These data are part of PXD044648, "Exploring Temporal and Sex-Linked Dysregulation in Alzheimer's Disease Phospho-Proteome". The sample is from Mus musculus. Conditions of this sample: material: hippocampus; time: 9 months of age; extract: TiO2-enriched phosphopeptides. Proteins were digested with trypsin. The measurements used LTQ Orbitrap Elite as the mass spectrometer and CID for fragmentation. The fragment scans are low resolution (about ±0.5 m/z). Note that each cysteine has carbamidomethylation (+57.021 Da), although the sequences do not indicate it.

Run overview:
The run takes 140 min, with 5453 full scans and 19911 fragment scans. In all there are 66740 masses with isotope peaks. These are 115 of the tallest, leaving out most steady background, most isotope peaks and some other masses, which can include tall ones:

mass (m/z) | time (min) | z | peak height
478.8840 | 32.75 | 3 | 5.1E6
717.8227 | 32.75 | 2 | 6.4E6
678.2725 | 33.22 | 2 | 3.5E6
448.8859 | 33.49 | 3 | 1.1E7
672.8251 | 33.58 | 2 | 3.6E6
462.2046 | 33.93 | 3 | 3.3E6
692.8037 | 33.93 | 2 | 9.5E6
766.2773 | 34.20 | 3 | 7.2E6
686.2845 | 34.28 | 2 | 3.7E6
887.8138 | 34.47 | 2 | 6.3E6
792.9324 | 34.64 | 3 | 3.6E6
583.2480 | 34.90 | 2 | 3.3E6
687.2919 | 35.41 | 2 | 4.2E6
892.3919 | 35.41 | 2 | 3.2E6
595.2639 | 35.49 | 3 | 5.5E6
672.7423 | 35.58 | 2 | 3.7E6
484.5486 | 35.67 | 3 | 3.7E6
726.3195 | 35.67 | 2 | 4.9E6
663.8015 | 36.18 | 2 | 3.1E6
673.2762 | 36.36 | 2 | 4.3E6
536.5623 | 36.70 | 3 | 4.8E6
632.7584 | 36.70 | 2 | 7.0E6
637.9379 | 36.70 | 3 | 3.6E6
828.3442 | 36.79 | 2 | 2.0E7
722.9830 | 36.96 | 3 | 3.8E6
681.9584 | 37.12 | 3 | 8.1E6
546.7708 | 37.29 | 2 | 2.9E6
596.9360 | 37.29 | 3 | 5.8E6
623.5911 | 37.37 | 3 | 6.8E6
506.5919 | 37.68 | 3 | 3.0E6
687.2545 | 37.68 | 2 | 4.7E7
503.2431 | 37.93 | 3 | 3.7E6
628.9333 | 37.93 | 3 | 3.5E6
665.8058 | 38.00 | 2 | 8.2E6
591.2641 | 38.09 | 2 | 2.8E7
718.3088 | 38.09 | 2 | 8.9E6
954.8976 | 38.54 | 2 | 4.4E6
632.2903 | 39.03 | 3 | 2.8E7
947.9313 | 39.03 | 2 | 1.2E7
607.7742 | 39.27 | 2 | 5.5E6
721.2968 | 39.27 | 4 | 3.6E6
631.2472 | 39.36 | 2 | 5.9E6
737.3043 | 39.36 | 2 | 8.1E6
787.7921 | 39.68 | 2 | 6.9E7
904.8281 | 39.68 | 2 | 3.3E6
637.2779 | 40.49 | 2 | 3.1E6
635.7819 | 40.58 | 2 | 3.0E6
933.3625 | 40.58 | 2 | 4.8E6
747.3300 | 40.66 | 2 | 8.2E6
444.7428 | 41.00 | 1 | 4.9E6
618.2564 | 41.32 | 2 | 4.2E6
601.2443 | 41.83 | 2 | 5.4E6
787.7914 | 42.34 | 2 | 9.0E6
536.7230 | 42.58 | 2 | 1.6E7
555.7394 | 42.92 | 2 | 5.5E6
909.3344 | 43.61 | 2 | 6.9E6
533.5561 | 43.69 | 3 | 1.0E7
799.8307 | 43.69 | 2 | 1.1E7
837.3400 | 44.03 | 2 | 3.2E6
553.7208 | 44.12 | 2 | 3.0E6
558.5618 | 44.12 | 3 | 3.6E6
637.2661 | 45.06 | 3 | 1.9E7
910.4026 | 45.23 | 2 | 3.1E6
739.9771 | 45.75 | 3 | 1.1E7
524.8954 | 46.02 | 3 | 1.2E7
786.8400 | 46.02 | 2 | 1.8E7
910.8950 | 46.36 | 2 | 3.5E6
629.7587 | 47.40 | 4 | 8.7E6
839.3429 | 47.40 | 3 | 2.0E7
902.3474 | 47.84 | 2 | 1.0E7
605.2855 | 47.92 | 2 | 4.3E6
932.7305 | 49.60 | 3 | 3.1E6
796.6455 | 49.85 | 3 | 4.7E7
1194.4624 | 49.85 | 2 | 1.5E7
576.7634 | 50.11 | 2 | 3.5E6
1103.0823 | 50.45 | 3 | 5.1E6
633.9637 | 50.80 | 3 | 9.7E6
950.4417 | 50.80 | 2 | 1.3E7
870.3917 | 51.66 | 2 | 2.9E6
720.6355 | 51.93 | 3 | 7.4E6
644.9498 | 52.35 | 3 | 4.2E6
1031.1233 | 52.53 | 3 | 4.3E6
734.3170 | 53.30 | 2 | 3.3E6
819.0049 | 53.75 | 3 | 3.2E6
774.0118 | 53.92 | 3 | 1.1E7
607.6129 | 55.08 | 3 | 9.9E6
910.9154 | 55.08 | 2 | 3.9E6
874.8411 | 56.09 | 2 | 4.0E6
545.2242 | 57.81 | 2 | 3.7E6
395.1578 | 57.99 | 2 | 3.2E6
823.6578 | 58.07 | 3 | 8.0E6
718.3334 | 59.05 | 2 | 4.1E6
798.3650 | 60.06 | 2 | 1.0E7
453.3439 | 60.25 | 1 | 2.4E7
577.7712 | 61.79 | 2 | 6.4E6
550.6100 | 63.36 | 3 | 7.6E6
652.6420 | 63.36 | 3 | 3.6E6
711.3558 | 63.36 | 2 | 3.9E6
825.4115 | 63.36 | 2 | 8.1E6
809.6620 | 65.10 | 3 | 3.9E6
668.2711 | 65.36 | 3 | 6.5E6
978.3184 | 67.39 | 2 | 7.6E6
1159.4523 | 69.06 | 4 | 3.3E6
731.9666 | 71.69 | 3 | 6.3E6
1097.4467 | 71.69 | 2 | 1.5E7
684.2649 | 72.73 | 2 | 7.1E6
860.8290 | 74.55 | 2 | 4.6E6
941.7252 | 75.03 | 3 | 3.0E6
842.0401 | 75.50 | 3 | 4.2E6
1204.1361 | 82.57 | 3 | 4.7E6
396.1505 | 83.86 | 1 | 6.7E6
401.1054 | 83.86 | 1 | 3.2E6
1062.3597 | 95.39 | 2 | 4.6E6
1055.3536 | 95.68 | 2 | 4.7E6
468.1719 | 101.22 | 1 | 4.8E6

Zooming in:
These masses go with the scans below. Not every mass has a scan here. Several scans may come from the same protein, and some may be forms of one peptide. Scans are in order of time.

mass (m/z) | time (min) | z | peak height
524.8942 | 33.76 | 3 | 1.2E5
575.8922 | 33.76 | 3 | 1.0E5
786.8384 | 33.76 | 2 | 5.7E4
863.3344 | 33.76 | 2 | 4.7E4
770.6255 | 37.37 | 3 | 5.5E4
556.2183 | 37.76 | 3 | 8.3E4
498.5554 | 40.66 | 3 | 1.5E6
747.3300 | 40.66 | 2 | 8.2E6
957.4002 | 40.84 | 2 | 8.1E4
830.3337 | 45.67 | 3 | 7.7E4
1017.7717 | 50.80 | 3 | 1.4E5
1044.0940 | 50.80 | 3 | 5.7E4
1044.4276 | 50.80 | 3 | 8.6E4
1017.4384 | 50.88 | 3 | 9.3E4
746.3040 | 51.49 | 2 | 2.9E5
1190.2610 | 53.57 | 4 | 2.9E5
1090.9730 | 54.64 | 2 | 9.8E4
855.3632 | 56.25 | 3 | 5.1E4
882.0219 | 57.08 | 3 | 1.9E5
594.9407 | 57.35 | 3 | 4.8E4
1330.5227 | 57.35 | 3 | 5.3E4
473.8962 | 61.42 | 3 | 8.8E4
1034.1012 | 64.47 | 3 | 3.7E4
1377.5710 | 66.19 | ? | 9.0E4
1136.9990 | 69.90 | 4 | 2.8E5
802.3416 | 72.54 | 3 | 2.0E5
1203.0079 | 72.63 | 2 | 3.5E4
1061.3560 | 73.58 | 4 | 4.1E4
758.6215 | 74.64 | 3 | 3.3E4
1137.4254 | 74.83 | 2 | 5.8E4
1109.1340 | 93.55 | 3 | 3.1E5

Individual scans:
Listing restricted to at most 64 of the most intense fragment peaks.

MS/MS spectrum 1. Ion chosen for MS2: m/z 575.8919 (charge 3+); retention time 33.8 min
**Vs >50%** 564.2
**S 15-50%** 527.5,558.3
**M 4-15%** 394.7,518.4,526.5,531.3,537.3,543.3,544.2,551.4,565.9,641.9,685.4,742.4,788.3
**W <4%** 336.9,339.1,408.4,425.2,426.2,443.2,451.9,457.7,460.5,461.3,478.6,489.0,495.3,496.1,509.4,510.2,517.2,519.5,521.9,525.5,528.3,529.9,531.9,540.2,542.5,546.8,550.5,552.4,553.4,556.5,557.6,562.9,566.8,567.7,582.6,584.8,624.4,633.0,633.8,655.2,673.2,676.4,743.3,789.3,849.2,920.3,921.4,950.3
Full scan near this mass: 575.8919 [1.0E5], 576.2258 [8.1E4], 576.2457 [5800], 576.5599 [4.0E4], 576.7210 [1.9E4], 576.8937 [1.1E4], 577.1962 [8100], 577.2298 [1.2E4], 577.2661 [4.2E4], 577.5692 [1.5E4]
Ion assignments: y3 = 443.2; y6 = 788.3; y11^2+ = 641.9; y12^2+ = 685.4; y13^2+ = 742.4; b5 = 558.3; b10^2+ = 527.5; b5-H2O = 540.2; b9-H2O = 920.3; precursor-H3PO4^3+ = 543.3; y6 isotope = 789.3; b9-H2O isotope = 921.4
Possible identities:
#1 ELNSNHDGADETS(ph)EK, 85%
#2 ELNSNHDGADET(ph)SEK, 15%

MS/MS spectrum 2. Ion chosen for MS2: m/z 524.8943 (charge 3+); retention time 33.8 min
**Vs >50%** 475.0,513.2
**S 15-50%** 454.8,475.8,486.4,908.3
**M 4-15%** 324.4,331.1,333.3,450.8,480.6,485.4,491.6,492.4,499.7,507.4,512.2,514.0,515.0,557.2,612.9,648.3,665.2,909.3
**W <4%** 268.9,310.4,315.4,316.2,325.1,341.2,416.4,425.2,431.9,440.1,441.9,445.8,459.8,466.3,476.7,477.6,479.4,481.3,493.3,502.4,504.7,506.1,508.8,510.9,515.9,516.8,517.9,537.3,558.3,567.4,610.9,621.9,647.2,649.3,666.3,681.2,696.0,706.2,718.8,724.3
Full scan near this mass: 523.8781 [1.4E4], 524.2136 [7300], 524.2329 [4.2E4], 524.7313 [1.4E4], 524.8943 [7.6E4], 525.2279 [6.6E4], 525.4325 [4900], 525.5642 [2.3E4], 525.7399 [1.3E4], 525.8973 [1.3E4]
Ion assignments: y3 = 331.1; y6 = 724.3; y8 = 908.3; y8^2+ = 454.8; y10^2+ = 567.4; b5 = 537.3; b6 = 665.2; b6^2+ = 333.3; b8^2+ = 425.2; b6-H2O = 647.2; b6-NH3 = 648.3; b6-H2O^2+ = 324.4; b9-H3PO4^2+ = 459.8; b9-H2O^2+ = 499.7; a3 = 325.1; b6-NH3 isotope = 649.3; b6 isotope = 666.3; y8 isotope = 909.3
Possible identities:
#1 QSHSPQPSS(ph)PEPSK, 95%

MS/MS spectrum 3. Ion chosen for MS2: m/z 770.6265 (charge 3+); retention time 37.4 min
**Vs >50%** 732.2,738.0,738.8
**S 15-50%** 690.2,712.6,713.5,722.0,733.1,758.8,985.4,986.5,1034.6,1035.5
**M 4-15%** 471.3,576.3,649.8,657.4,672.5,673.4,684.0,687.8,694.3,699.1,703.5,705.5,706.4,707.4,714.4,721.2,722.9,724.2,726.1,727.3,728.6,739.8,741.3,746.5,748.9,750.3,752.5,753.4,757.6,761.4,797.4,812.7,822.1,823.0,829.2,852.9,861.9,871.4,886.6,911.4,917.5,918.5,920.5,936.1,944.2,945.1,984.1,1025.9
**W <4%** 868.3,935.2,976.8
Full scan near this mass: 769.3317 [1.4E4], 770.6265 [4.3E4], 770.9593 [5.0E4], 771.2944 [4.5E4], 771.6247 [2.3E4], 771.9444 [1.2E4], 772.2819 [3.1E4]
Ion assignments: y4 = 471.3; y6 = 657.4; y11^2+ = 576.3; y14^2+ = 757.6; y18^2+ = 1034.6; y18^3+ = 690.2; b6 = 797.4; b12^2+ = 741.3; y18-H3PO4^2+ = 985.4; b12-H2O^2+ = 732.2; b13-H3PO4^2+ = 721.2; b16-H3PO4^2+ = 871.4; b18-H3PO4^2+ = 984.1; precursor-H3PO4^3+ = 738.0
Possible identities:
#1 IET(ph)DEESCDNAHGDADQPAR, 70%
#2 IETDEES(ph)CDNAHGDADQPAR, 30%

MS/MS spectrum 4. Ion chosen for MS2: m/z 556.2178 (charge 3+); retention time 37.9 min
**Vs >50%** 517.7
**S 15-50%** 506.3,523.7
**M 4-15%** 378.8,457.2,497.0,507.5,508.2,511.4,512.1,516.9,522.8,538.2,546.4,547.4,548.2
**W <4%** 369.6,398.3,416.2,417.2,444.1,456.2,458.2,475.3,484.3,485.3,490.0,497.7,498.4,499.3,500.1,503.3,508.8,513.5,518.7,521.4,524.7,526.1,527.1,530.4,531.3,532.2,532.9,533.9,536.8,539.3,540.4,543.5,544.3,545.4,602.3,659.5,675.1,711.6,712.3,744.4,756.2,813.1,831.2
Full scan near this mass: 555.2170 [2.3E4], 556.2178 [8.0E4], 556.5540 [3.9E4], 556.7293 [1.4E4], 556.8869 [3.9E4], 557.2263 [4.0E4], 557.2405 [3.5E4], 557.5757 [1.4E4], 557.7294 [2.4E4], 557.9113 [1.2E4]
Ion assignments: y8^2+ = 378.8; y11-H3PO4^2+ = 536.8; precursor-H3PO4^3+ = 523.7
Possible identities:
#1 DEDHCSS(ph)PGGTPISK, 85%
#2 DEDHCS(ph)SPGGTPISK, 15%

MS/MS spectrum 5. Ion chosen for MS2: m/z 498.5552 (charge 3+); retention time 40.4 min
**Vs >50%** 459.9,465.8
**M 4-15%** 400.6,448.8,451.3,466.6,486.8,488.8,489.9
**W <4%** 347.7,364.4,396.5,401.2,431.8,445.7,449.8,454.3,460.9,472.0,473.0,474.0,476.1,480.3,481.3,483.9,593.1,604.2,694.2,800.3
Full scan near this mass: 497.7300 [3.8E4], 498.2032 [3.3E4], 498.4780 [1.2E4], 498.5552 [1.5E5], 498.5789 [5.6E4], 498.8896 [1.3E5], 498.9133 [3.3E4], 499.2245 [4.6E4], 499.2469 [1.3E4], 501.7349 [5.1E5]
Ion assignments: y5 = 604.2; y7^2+ = 400.6; y8^2+ = 451.3; b5 = 593.1; b8^2+ = 445.7; precursor-H3PO4^3+ = 465.8
Possible identities:
#1 S(ph)PEAQTPVQEEAK, 90%

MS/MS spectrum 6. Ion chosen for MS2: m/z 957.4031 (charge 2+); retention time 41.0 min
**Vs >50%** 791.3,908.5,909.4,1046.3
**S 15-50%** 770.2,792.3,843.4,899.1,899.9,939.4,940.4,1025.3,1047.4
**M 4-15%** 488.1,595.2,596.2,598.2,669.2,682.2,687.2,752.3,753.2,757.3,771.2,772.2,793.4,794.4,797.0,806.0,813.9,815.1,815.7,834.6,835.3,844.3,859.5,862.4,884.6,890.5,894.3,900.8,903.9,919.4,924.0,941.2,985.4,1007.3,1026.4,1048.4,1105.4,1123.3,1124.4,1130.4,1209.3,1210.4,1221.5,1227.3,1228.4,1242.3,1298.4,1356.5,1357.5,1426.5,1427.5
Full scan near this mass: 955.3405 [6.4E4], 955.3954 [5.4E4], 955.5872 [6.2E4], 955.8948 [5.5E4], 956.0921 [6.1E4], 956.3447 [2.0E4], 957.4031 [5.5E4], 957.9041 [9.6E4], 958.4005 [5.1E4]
Ion assignments: y6 = 595.2; y8 = 791.3; y9 = 862.4; y12 = 1227.3; y13 = 1298.4; y15 = 1426.5; y17^2+ = 815.1; y18^2+ = 843.4; b5 = 488.1; b8 = 687.2; b12 = 1123.3; b7-H2O = 598.2; b8-H2O = 669.2; b9-H2O = 770.2; b12-H3PO4 = 1025.3; b12-H2O = 1105.4; b14-H3PO4 = 1221.5; precursor-H3PO4^2+ = 908.5; y8 isotope = 792.3; b12-H3PO4 isotope = 1026.4; b12 isotope = 1124.4; y12 isotope = 1228.4; y15 isotope = 1427.5
Possible identities:
#1 VEGSN(deam)GAATPS(ph)APVCGSGSK, 65%

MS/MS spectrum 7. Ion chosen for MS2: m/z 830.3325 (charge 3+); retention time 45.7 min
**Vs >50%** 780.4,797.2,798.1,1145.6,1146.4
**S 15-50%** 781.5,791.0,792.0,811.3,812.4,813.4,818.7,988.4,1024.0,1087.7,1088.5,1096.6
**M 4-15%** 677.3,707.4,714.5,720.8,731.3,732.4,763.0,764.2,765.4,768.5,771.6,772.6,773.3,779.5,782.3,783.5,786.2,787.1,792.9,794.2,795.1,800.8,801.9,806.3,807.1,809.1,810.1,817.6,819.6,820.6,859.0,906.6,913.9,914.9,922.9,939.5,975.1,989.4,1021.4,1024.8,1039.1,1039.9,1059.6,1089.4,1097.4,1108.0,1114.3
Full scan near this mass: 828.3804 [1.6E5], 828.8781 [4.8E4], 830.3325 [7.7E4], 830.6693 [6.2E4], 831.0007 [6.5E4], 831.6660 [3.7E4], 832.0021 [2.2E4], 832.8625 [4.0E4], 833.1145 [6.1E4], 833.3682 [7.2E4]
Ion assignments: y7 = 677.3; y8 = 806.3; y13^2+ = 720.8; y16^2+ = 922.9; y17^2+ = 988.4; y18^2+ = 1024.0; y19^2+ = 1059.6; y21^2+ = 1145.6; y21^3+ = 764.2; y17-H3PO4^2+ = 939.5; y18-H3PO4^2+ = 975.1; y20-H3PO4^2+ = 1039.1
Possible identities:
#1 AQDGAAMEM(ox)QPLKS(ph)EEGGDGDEK, 70%
#2 AQDGAAM(ox)EMQPLKS(ph)EEGGDGDEK, 25%

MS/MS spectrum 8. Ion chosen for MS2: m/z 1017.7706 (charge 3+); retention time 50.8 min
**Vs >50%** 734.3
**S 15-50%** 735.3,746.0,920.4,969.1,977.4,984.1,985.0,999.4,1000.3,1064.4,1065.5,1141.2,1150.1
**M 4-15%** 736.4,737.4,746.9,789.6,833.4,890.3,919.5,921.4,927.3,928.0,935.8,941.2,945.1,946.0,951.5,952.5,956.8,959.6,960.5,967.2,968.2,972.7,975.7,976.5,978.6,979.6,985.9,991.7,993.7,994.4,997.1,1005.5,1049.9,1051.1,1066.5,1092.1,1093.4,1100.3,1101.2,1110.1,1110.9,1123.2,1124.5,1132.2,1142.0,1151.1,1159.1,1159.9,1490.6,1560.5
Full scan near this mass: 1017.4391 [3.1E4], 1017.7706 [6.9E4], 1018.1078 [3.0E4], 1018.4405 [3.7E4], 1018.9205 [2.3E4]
Ion assignments: y8 = 734.3; y9 = 833.4; y10 = 920.4; y11 = 977.4; y12 = 1064.4; y16 = 1490.6; y16^2+ = 746.0; y17^2+ = 789.6; y19^2+ = 890.3; y20^2+ = 941.2; y21^2+ = 991.7; b14 = 1560.5; b22^2+ = 1159.1; b18-H3PO4^2+ = 945.1; b22-H2O^2+ = 1150.1; y8 isotope = 735.3; y10 isotope = 921.4; y12 isotope = 1065.5
Possible identities:
#1 EDKS(ph)PSEESTTTTSPESISGSVPSSGSSGR isolated at M+1, 60%
#2 EDKSPS(ph)EESTTTTSPESISGSVPSSGSSGR isolated at M+1, 15%
#3 EDKSPSEES(ph)TTTTSPESISGSVPSSGSSGR isolated at M+1, 10%

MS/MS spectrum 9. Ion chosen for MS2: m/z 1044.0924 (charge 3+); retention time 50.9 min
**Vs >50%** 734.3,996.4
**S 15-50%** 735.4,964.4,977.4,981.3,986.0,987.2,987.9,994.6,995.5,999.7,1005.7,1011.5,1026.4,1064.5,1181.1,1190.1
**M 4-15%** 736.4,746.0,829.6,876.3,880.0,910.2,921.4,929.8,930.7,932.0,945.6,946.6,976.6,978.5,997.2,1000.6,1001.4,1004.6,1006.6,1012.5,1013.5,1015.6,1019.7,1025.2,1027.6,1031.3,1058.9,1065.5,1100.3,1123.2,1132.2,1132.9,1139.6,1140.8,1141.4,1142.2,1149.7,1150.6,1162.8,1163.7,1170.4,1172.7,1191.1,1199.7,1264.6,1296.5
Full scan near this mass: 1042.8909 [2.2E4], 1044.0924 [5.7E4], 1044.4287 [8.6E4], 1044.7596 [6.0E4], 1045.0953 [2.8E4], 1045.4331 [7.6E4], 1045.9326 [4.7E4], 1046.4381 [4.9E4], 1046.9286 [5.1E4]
Ion assignments: y8 = 734.3; y12 = 1064.5; y14 = 1264.6; y16^2+ = 746.0; y18^2+ = 880.0; y19^2+ = 930.7; y20^2+ = 981.3; y21^2+ = 1031.3; y23^2+ = 1139.6; b10 = 1170.4; y20-H3PO4^2+ = 932.0; b21-H3PO4^2+ = 1100.3; b22-H2O^2+ = 1190.1; y11 or b17^2+ = 977.4; precursor-H3PO4^3+ = 1011.5; y8 isotope = 735.4; y12 isotope = 1065.5
Possible identities:
#1 EDKS(ph)PSEESTTTTS(ph)PESISGSVPSSGSSGR, 55%
#2 EDKSPS(ph)EESTTTTS(ph)PESISGSVPSSGSSGR, 10%
#3 EDKS(ph)PSEESTTTT(ph)SPESISGSVPSSGSSGR, 5%

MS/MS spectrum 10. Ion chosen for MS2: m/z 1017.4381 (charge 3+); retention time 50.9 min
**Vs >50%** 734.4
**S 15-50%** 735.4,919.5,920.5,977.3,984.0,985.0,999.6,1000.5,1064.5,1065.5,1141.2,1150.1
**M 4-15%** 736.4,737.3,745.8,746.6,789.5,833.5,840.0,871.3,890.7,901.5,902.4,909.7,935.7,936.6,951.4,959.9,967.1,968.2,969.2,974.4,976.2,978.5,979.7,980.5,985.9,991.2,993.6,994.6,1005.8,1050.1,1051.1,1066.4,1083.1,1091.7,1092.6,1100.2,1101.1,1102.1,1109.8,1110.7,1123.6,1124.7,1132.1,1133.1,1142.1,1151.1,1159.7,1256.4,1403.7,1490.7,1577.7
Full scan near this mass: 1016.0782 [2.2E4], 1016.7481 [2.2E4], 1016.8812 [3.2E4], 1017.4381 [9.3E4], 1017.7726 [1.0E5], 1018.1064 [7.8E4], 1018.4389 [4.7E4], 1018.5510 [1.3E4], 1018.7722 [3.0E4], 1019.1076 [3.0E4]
Ion assignments: y8 = 734.4; y9 = 833.5; y11 = 977.3; y12 = 1064.5; y16 = 1490.7; y16^2+ = 745.8; y17 = 1577.7; y17^2+ = 789.5; y18^2+ = 840.0; y19^2+ = 890.7; y28^2+ = 1403.7; b22-H2O^2+ = 1150.1; y8 isotope = 735.4; y11 isotope = 978.5; y12 isotope = 1065.5
Possible identities:
#1 EDKS(ph)PSEESTTTTSPESISGSVPSSGSSGR, 50%
#2 EDKSPSEES(ph)TTTTSPESISGSVPSSGSSGR, 20%
#3 EDKSPS(ph)EESTTTTSPESISGSVPSSGSSGR, 15%

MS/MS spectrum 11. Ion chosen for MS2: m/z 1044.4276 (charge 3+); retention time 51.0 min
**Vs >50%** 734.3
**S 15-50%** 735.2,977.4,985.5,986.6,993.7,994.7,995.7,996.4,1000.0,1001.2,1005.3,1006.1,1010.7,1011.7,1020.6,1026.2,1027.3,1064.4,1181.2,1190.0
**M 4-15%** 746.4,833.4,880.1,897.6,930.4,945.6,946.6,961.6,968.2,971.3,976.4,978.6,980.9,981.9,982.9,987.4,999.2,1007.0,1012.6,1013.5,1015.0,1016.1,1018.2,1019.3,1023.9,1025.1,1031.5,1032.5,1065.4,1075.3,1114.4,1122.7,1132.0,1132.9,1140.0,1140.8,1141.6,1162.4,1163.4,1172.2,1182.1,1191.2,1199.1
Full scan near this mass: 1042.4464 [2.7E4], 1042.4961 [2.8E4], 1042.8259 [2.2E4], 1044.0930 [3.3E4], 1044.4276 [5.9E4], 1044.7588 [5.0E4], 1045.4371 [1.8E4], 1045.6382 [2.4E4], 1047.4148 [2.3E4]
Ion assignments: y8 = 734.3; y9 = 833.4; y12 = 1064.4; y18^2+ = 880.1; y19^2+ = 930.4; y20^2+ = 980.9; y21^2+ = 1031.5; y22-H3PO4^2+ = 1026.2; b9-H3PO4 = 971.3; y11 or b17^2+ = 977.4; y8 isotope = 735.2; y12 isotope = 1065.4
Possible identities:
#1 EDKS(ph)PSEESTTTTS(ph)PESISGSVPSSGSSGR isolated at M+1, 40%
#2 EDKS(ph)PSEESTTTTSPES(ph)ISGSVPSSGSSGR isolated at M+1, 10%
#3 EDKSPS(ph)EESTTTTS(ph)PESISGSVPSSGSSGR isolated at M+1, 10%

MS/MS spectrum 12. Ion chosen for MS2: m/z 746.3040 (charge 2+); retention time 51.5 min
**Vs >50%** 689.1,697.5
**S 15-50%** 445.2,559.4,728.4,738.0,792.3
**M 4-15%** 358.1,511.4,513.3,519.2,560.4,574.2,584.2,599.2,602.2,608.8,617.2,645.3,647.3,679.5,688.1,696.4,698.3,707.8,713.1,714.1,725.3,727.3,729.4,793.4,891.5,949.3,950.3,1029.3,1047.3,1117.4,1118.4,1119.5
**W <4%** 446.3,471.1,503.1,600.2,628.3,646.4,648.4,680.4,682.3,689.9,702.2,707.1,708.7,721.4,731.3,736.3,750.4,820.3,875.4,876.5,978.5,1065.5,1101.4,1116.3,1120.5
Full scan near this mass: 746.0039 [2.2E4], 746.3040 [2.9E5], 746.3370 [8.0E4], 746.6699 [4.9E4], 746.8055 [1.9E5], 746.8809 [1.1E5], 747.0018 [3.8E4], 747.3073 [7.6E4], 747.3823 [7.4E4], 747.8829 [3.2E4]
Ion assignments: y4 = 358.1; y5 = 445.2; y6 = 574.2; y7 = 645.3; y8 = 792.3; y9 = 891.5; y10 = 978.5; y11 = 1065.5; y14^2+ = 689.1; b10 = 1047.3; y7-NH3 = 628.3; b6-H3PO4 = 503.1; b7-H3PO4 = 602.2; b9-H3PO4 = 820.3; b10-H3PO4 = 949.3; b10-H2O = 1029.3; b11-H2O = 1116.3; precursor-H3PO4^2+ = 697.5; y7 isotope = 646.4; y8 isotope = 793.4; b10-H3PO4 isotope = 950.3
Possible identities:
#1 DSGS(ph)SSVFAESPGGK, 45%
#2 DS(ph)GSSSVFAESPGGK, 40%
#3 DSGSS(ph)SVFAESPGGK, 10%

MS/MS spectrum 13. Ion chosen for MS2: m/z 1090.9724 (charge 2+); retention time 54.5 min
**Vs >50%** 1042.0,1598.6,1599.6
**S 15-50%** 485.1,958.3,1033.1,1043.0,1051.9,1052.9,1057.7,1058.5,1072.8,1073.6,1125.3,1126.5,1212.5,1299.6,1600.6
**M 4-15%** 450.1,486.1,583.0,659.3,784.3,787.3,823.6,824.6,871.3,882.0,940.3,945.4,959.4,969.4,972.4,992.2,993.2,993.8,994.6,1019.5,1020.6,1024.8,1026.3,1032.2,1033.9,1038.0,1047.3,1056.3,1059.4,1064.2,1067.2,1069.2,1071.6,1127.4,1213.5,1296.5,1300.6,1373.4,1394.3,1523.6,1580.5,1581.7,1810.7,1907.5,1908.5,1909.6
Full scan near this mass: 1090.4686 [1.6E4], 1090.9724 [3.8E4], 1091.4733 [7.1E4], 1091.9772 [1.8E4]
Ion assignments: y6 = 659.3; y7 = 787.3; y10 = 1125.3; y11 = 1212.5; y12 = 1299.6; y15 = 1598.6; b5 = 583.0; b8 = 882.0; b9 = 969.4; b10 = 1056.3; b13 = 1394.3; b17 = 1907.5; y15-H2O = 1580.5; b5-H3PO4 = 485.1; b8-H3PO4 = 784.3; b9-H3PO4 = 871.3; b10-H3PO4 = 958.3; b13-H3PO4 = 1296.5; precursor-H3PO4^2+ = 1042.0; b5-H3PO4 isotope = 486.1; b10-H3PO4 isotope = 959.4; y10 isotope = 1126.5; y11 isotope = 1213.5; y12 isotope = 1300.6; y15-H2O isotope = 1581.7; y15 isotope = 1599.6; b17 isotope = 1908.5
Possible identities:
#1 SS(ph)QSLPSDSSPQLQQEQPTG, 50%
#2 SSQS(ph)LPSDSSPQLQQEQPTG, 20%
#3 S(ph)SQSLPSDSSPQLQQEQPTG, 15%

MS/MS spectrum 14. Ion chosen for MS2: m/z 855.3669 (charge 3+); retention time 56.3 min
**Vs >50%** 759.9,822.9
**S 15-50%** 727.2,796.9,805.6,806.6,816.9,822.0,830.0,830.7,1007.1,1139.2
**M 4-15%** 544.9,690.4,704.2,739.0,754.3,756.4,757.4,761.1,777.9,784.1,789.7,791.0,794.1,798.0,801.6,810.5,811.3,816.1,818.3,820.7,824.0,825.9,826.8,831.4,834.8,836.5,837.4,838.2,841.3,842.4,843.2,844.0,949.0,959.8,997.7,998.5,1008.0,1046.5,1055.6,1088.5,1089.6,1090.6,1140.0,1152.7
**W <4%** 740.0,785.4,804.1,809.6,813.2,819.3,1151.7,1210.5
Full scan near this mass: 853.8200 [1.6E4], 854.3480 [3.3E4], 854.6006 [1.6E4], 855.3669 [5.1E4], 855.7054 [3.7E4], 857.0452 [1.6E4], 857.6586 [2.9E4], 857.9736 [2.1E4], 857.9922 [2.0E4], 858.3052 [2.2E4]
Ion assignments: y10 = 1088.5; y10^2+ = 544.9; y14^2+ = 784.1; y15^2+ = 841.3; y18^2+ = 1007.1; y19^2+ = 1090.6; y20^2+ = 1139.2; y20^3+ = 759.9; y22^3+ = 822.0; b11 = 1210.5; b13^2+ = 739.0; b8-H3PO4 = 785.4; precursor-H3PO4^3+ = 822.9; y10 isotope = 1089.6
Possible identities:
#1 TGEPS(ph)PPHDVLHEPPDTVSDDDK, 85%

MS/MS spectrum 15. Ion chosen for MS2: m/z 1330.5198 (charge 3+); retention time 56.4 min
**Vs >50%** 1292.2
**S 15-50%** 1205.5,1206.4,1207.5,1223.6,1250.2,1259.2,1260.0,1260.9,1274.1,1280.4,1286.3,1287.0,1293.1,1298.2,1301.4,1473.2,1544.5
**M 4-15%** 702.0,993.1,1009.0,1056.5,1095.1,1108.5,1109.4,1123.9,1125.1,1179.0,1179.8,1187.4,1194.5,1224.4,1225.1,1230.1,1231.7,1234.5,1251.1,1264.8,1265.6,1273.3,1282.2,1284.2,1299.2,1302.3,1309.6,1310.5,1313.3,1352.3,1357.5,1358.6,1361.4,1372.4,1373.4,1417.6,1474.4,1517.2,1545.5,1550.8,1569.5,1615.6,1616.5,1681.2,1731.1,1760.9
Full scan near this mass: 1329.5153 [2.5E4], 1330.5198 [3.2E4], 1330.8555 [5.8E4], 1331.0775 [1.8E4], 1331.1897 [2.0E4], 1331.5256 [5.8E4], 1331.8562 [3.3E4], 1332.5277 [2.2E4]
Ion assignments: y11 = 1205.5; y12 = 1372.4; y14 = 1544.5; y15 = 1615.6; y22^2+ = 1194.5; y25^2+ = 1352.3; b20^2+ = 1123.9; b23^2+ = 1223.6; b25^2+ = 1309.6; y11-H2O = 1187.4; b22-H2O^2+ = 1179.0; b32-H2O^2+ = 1681.2; y23^2+ or b24^2+ = 1259.2; y13 or b14 = 1473.2; precursor-H3PO4^3+ = 1298.2; y12 isotope = 1373.4; y14 isotope = 1545.5; y15 isotope = 1616.5
Possible identities:
#1 EAQGQEGEEAEEGEEKEEEEGAAATS(ph)PPAEEAAS(ph)PEK, 90%

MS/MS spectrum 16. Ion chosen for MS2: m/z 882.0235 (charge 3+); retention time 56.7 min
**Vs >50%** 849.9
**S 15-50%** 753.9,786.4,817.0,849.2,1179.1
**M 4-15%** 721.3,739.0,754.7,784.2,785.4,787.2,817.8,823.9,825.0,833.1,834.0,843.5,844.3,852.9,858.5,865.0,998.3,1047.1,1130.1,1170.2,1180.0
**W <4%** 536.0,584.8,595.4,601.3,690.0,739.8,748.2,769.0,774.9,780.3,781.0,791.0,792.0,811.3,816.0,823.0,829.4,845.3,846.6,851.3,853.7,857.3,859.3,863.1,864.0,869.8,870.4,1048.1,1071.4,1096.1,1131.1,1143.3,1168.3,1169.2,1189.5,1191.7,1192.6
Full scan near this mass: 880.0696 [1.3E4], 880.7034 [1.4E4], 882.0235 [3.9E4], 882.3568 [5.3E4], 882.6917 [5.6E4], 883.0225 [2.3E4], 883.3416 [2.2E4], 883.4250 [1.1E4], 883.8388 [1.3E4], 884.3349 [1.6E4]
Relative to scan 14, the neutral mass is about 79.97 Da heavier. Recurring here: that scan's b13^2+. Moved by the same mass, divided by the ion's charge: scan 14's y10 to 1168.3, y14^2+ to 823.9, y18^2+ to 1047.1, y20^2+ to 1179.1, y20^3+ to 786.4.
Ion assignments: y9 = 1071.4; y10 = 1168.3; y14^2+ = 823.9; y18^2+ = 1047.1; y20^2+ = 1179.1; y20^3+ = 786.4; b13^2+ = 739.0; y20-H3PO4^2+ = 1130.1; b13-H3PO4^2+ = 690.0; y20-H3PO4^3+ or y19^3+ = 753.9; precursor-H3PO4^3+ = 849.2; y10 isotope = 1169.2
Possible identities:
#1 TGEPS(ph)PPHDVLHEPPDTVS(ph)DDDK, 65%
#2 TGEPS(ph)PPHDVLHEPPDT(ph)VSDDDK, 20%

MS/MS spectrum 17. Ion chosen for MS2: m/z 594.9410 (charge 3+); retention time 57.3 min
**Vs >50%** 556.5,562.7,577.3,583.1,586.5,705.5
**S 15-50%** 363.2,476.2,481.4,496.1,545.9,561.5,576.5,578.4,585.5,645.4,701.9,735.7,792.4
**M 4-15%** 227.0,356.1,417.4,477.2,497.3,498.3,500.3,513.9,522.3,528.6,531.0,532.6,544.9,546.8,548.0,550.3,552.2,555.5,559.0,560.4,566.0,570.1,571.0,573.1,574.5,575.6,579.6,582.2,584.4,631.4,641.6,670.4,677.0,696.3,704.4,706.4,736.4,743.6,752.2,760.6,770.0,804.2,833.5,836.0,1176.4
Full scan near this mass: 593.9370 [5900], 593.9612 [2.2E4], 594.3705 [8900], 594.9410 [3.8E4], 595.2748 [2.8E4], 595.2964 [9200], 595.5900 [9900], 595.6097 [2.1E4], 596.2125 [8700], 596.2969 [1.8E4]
Ion assignments: y3 = 363.2; y4 = 476.2; y6 = 704.4; y7 = 833.5; y7^2+ = 417.4; y8^2+ = 481.4; y10^2+ = 586.5; y11^2+ = 677.0; y12^2+ = 705.5; y14^3+ = 552.2; y12-H2O^2+ = 696.3; b2-H2O = 227.0; b3-H2O = 356.1; b7-H2O = 804.2; b10-H2O = 1176.4; b11-H2O^2+ = 645.4; b12-H2O^2+ = 701.9; precursor-H3PO4^3+ = 562.7; y4 isotope = 477.2
Possible identities:
#1 EDEGT(ph)PIKEDIITDK, 99%

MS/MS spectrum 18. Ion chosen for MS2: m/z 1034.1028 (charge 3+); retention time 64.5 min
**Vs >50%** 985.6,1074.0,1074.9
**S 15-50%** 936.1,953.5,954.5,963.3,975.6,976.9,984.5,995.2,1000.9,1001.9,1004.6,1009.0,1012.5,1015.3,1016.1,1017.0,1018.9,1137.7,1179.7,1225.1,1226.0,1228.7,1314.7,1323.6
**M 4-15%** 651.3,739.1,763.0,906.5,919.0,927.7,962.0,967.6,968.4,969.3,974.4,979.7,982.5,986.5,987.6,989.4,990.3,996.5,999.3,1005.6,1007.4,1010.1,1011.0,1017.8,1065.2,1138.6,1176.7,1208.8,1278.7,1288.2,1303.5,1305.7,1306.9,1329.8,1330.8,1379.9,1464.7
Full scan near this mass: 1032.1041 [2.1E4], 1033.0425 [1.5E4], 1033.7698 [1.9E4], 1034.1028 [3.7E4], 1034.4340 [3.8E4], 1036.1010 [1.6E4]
Ion assignments: -
Possible identities: no peptide assigned

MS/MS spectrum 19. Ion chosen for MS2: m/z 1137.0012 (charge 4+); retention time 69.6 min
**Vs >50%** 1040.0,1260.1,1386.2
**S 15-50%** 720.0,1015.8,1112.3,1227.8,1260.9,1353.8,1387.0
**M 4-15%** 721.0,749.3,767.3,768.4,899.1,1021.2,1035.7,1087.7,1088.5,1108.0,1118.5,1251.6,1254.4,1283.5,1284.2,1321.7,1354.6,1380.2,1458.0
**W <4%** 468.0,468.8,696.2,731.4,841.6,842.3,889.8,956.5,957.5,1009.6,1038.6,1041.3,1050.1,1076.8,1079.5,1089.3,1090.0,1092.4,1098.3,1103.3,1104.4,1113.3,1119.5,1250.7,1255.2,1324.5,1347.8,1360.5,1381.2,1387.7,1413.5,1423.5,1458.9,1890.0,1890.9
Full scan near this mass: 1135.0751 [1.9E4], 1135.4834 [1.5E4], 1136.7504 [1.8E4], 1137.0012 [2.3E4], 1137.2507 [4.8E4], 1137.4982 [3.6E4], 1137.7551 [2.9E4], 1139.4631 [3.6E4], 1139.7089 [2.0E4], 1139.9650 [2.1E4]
Ion assignments: y13^2+ = 720.0; y15^2+ = 841.6; y16^2+ = 899.1; y17^2+ = 956.5; b10 = 1041.3; b14-H3PO4 = 1387.7; y6 or y20^3+ = 767.3; precursor-H3PO4^4+ = 1112.3
Possible identities:
#1 T(ph)ASEPPLAPPVSEEEDEEEEEEEDDNEPPPVIAPRPEHTK isolated at M+1, 45%
#2 TAS(ph)EPPLAPPVSEEEDEEEEEEEDDNEPPPVIAPRPEHTK isolated at M+1, 35%
#3 TASEPPLAPPVS(ph)EEEDEEEEEEEDDNEPPPVIAPRPEHTK isolated at M+1, 5%

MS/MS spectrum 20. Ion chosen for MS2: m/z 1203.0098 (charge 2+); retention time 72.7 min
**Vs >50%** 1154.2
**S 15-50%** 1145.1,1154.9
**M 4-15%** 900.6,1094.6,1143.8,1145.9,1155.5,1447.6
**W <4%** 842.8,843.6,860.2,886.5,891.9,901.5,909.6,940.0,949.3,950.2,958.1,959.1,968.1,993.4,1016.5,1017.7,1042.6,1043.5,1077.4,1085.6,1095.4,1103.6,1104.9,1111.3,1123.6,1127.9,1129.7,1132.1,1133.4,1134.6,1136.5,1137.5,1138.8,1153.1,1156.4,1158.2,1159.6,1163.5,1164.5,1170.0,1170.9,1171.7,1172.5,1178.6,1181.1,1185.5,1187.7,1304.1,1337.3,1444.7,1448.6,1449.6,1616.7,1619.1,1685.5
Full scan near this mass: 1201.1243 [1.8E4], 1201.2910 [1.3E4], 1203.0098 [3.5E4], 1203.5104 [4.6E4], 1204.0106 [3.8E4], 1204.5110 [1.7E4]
Ion assignments: y9 = 958.1; y11 = 1185.5; b12 = 1447.6; y17-H3PO4^2+ = 886.5; y18-H3PO4^2+ = 968.1; b16-H3PO4^2+ = 900.6; b18-H3PO4^2+ = 993.4; b20-H3PO4^2+ = 1094.6; precursor-H3PO4^2+ = 1154.2; y9 isotope = 959.1; b12 isotope = 1448.6
Possible identities:
#1 SWVYSPLHYSARPAS(ph)DGESDT, 95%

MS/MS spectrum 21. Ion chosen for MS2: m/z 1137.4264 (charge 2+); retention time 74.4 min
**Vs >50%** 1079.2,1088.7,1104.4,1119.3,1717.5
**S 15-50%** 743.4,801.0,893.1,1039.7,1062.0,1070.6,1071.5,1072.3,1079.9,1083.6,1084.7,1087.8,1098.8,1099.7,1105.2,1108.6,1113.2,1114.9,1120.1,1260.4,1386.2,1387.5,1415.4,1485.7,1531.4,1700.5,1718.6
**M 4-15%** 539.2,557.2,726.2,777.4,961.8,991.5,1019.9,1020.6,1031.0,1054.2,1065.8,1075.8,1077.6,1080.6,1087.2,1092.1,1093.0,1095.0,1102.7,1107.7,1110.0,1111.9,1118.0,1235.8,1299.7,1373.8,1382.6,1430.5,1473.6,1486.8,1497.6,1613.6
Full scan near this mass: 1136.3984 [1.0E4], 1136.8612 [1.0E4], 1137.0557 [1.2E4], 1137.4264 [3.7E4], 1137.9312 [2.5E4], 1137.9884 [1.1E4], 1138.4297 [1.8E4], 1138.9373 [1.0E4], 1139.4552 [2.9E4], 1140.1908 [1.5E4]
Ion assignments: y8 = 777.4; y13 = 1430.5; y14 = 1531.4; y15 = 1717.5; b5 = 557.2; b6 = 743.4; b11 = 1382.6; b12 = 1497.6; y15-NH3 = 1700.5; b5-H2O = 539.2; b6-NH3 = 726.2; precursor-H3PO4^2+ = 1088.7; y15 isotope = 1718.6
Possible identities:
#1 DNLTLWTS(ph)DQQDDDGGEGNN, 75%
#2 DNLTLWT(ph)SDQQDDDGGEGNN, 15%

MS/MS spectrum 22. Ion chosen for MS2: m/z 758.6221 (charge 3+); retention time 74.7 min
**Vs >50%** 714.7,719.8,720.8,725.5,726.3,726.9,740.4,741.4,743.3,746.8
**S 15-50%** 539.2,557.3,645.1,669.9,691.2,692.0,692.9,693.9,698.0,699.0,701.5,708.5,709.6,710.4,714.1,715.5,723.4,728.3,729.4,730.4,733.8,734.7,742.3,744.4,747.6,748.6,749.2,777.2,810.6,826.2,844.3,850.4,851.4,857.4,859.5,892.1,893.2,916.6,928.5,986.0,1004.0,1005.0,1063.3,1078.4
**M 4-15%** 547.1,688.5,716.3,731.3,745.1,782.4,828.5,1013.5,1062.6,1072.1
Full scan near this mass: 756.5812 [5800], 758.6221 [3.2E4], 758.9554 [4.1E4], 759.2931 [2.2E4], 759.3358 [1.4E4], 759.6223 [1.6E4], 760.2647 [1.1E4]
Ion assignments: y6 = 547.1; y8 = 777.2; y9 = 892.1; b5 = 557.3; b6 = 743.3; b7 = 844.3; b11^2+ = 692.0; b12^2+ = 749.2; b17^2+ = 986.0; b12-H2O^2+ = 740.4; precursor-H3PO4^3+ = 726.3; y9 isotope = 893.2
Possible identities:
#1 DNLTLWTS(ph)DQQDDDGGEGNN, 80%
#2 DNLTLWT(ph)SDQQDDDGGEGNN, 5%

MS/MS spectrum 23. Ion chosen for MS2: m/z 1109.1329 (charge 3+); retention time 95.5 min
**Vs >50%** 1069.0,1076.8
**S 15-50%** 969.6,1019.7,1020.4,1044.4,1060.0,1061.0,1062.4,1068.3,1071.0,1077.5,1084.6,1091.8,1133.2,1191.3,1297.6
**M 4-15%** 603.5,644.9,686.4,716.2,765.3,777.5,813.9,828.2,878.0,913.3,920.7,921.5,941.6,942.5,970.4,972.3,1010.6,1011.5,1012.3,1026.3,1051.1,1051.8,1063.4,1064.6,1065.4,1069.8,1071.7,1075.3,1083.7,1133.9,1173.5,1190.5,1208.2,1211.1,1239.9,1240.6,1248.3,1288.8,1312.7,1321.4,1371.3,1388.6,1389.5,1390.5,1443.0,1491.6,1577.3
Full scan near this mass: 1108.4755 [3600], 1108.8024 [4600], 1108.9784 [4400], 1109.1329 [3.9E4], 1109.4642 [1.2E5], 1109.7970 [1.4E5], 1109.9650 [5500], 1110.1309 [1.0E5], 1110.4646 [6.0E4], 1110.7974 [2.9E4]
Ion assignments: -
Possible identities: not identified

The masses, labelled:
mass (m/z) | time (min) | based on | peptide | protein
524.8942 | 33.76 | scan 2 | QSHSPQPSS(ph)PEPSK | Jph1
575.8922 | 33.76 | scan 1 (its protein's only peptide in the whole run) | ELNSNHDGADETS(ph)EK (site uncertain) | Set (rests on one peptide)
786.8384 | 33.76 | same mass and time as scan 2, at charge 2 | QSHSPQPSS(ph)PEPSK | Jph1
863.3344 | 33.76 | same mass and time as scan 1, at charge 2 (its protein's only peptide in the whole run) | ELNSNHDGADETS(ph)EK (site uncertain) | Set (rests on one peptide)
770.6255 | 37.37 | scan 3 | IET(ph)DEESCDNAHGDADQPAR (site uncertain) | Rsf1
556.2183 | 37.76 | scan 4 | DEDHCSS(ph)PGGTPISK (site uncertain) | Herc2
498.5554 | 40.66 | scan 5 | S(ph)PEAQTPVQEEAK | Nefh
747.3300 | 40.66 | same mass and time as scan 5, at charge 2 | S(ph)PEAQTPVQEEAK | Nefh
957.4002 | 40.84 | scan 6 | VEGSN(deam)GAATPS(ph)APVCGSGSK (uncertain) | Srcin1, if the peptide is right
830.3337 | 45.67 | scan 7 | AQDGAAMEM(ox)QPLKS(ph)EEGGDGDEK (site uncertain) | Atp2b1
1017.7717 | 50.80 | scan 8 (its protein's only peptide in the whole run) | EDKS(ph)PSEESTTTTSPESISGSVPSSGSSGR isolated at M+1 (site uncertain) | Rad23a (rests on one peptide)
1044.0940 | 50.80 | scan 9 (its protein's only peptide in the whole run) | EDKS(ph)PSEESTTTTS(ph)PESISGSVPSSGSSGR (uncertain) | Rad23a, if the peptide is right (rests on one peptide)
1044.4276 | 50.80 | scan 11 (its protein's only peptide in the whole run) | EDKS(ph)PSEESTTTTS(ph)PESISGSVPSSGSSGR isolated at M+1 (only a guess) | Rad23a, if the peptide is right (rests on one peptide)
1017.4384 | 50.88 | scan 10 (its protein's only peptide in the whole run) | EDKS(ph)PSEESTTTTSPESISGSVPSSGSSGR (only a guess) | Rad23a, if the peptide is right (rests on one peptide)
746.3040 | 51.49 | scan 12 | DSGS(ph)SSVFAESPGGK (site uncertain) | Srcin1
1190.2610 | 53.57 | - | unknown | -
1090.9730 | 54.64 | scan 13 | SS(ph)QSLPSDSSPQLQQEQPTG (site uncertain) | Synj1
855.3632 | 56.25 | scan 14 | TGEPS(ph)PPHDVLHEPPDTVSDDDK | Ralbp1
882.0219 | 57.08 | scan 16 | TGEPS(ph)PPHDVLHEPPDTVS(ph)DDDK (site uncertain) | Ralbp1
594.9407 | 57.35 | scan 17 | EDEGT(ph)PIKEDIITDK | Scn2a
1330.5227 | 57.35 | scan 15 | EAQGQEGEEAEEGEEKEEEEGAAATS(ph)PPAEEAAS(ph)PEK | Nefh
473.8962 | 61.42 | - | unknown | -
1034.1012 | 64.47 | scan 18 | unknown | -
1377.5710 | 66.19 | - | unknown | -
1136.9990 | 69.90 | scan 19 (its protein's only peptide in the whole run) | T(ph)ASEPPLAPPVSEEEDEEEEEEEDDNEPPPVIAPRPEHTK isolated at M+1 (site uncertain) | Pak3 (rests on one peptide)
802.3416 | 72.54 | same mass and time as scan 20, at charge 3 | SWVYSPLHYSARPAS(ph)DGESDT | Pip5k1c
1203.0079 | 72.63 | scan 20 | SWVYSPLHYSARPAS(ph)DGESDT | Pip5k1c
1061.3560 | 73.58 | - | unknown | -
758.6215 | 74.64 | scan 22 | DNLTLWTS(ph)DQQDDDGGEGNN (site uncertain) | Ywhag
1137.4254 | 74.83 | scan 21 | DNLTLWTS(ph)DQQDDDGGEGNN (site uncertain) | Ywhag
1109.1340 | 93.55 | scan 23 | unknown | -

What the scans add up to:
- Scans 5 and 15: 2 peptides of Neurofilament heavy polypeptide (Nefh, P19246). These scans cover residues 475-511 and 834-846 of its 1090 residues.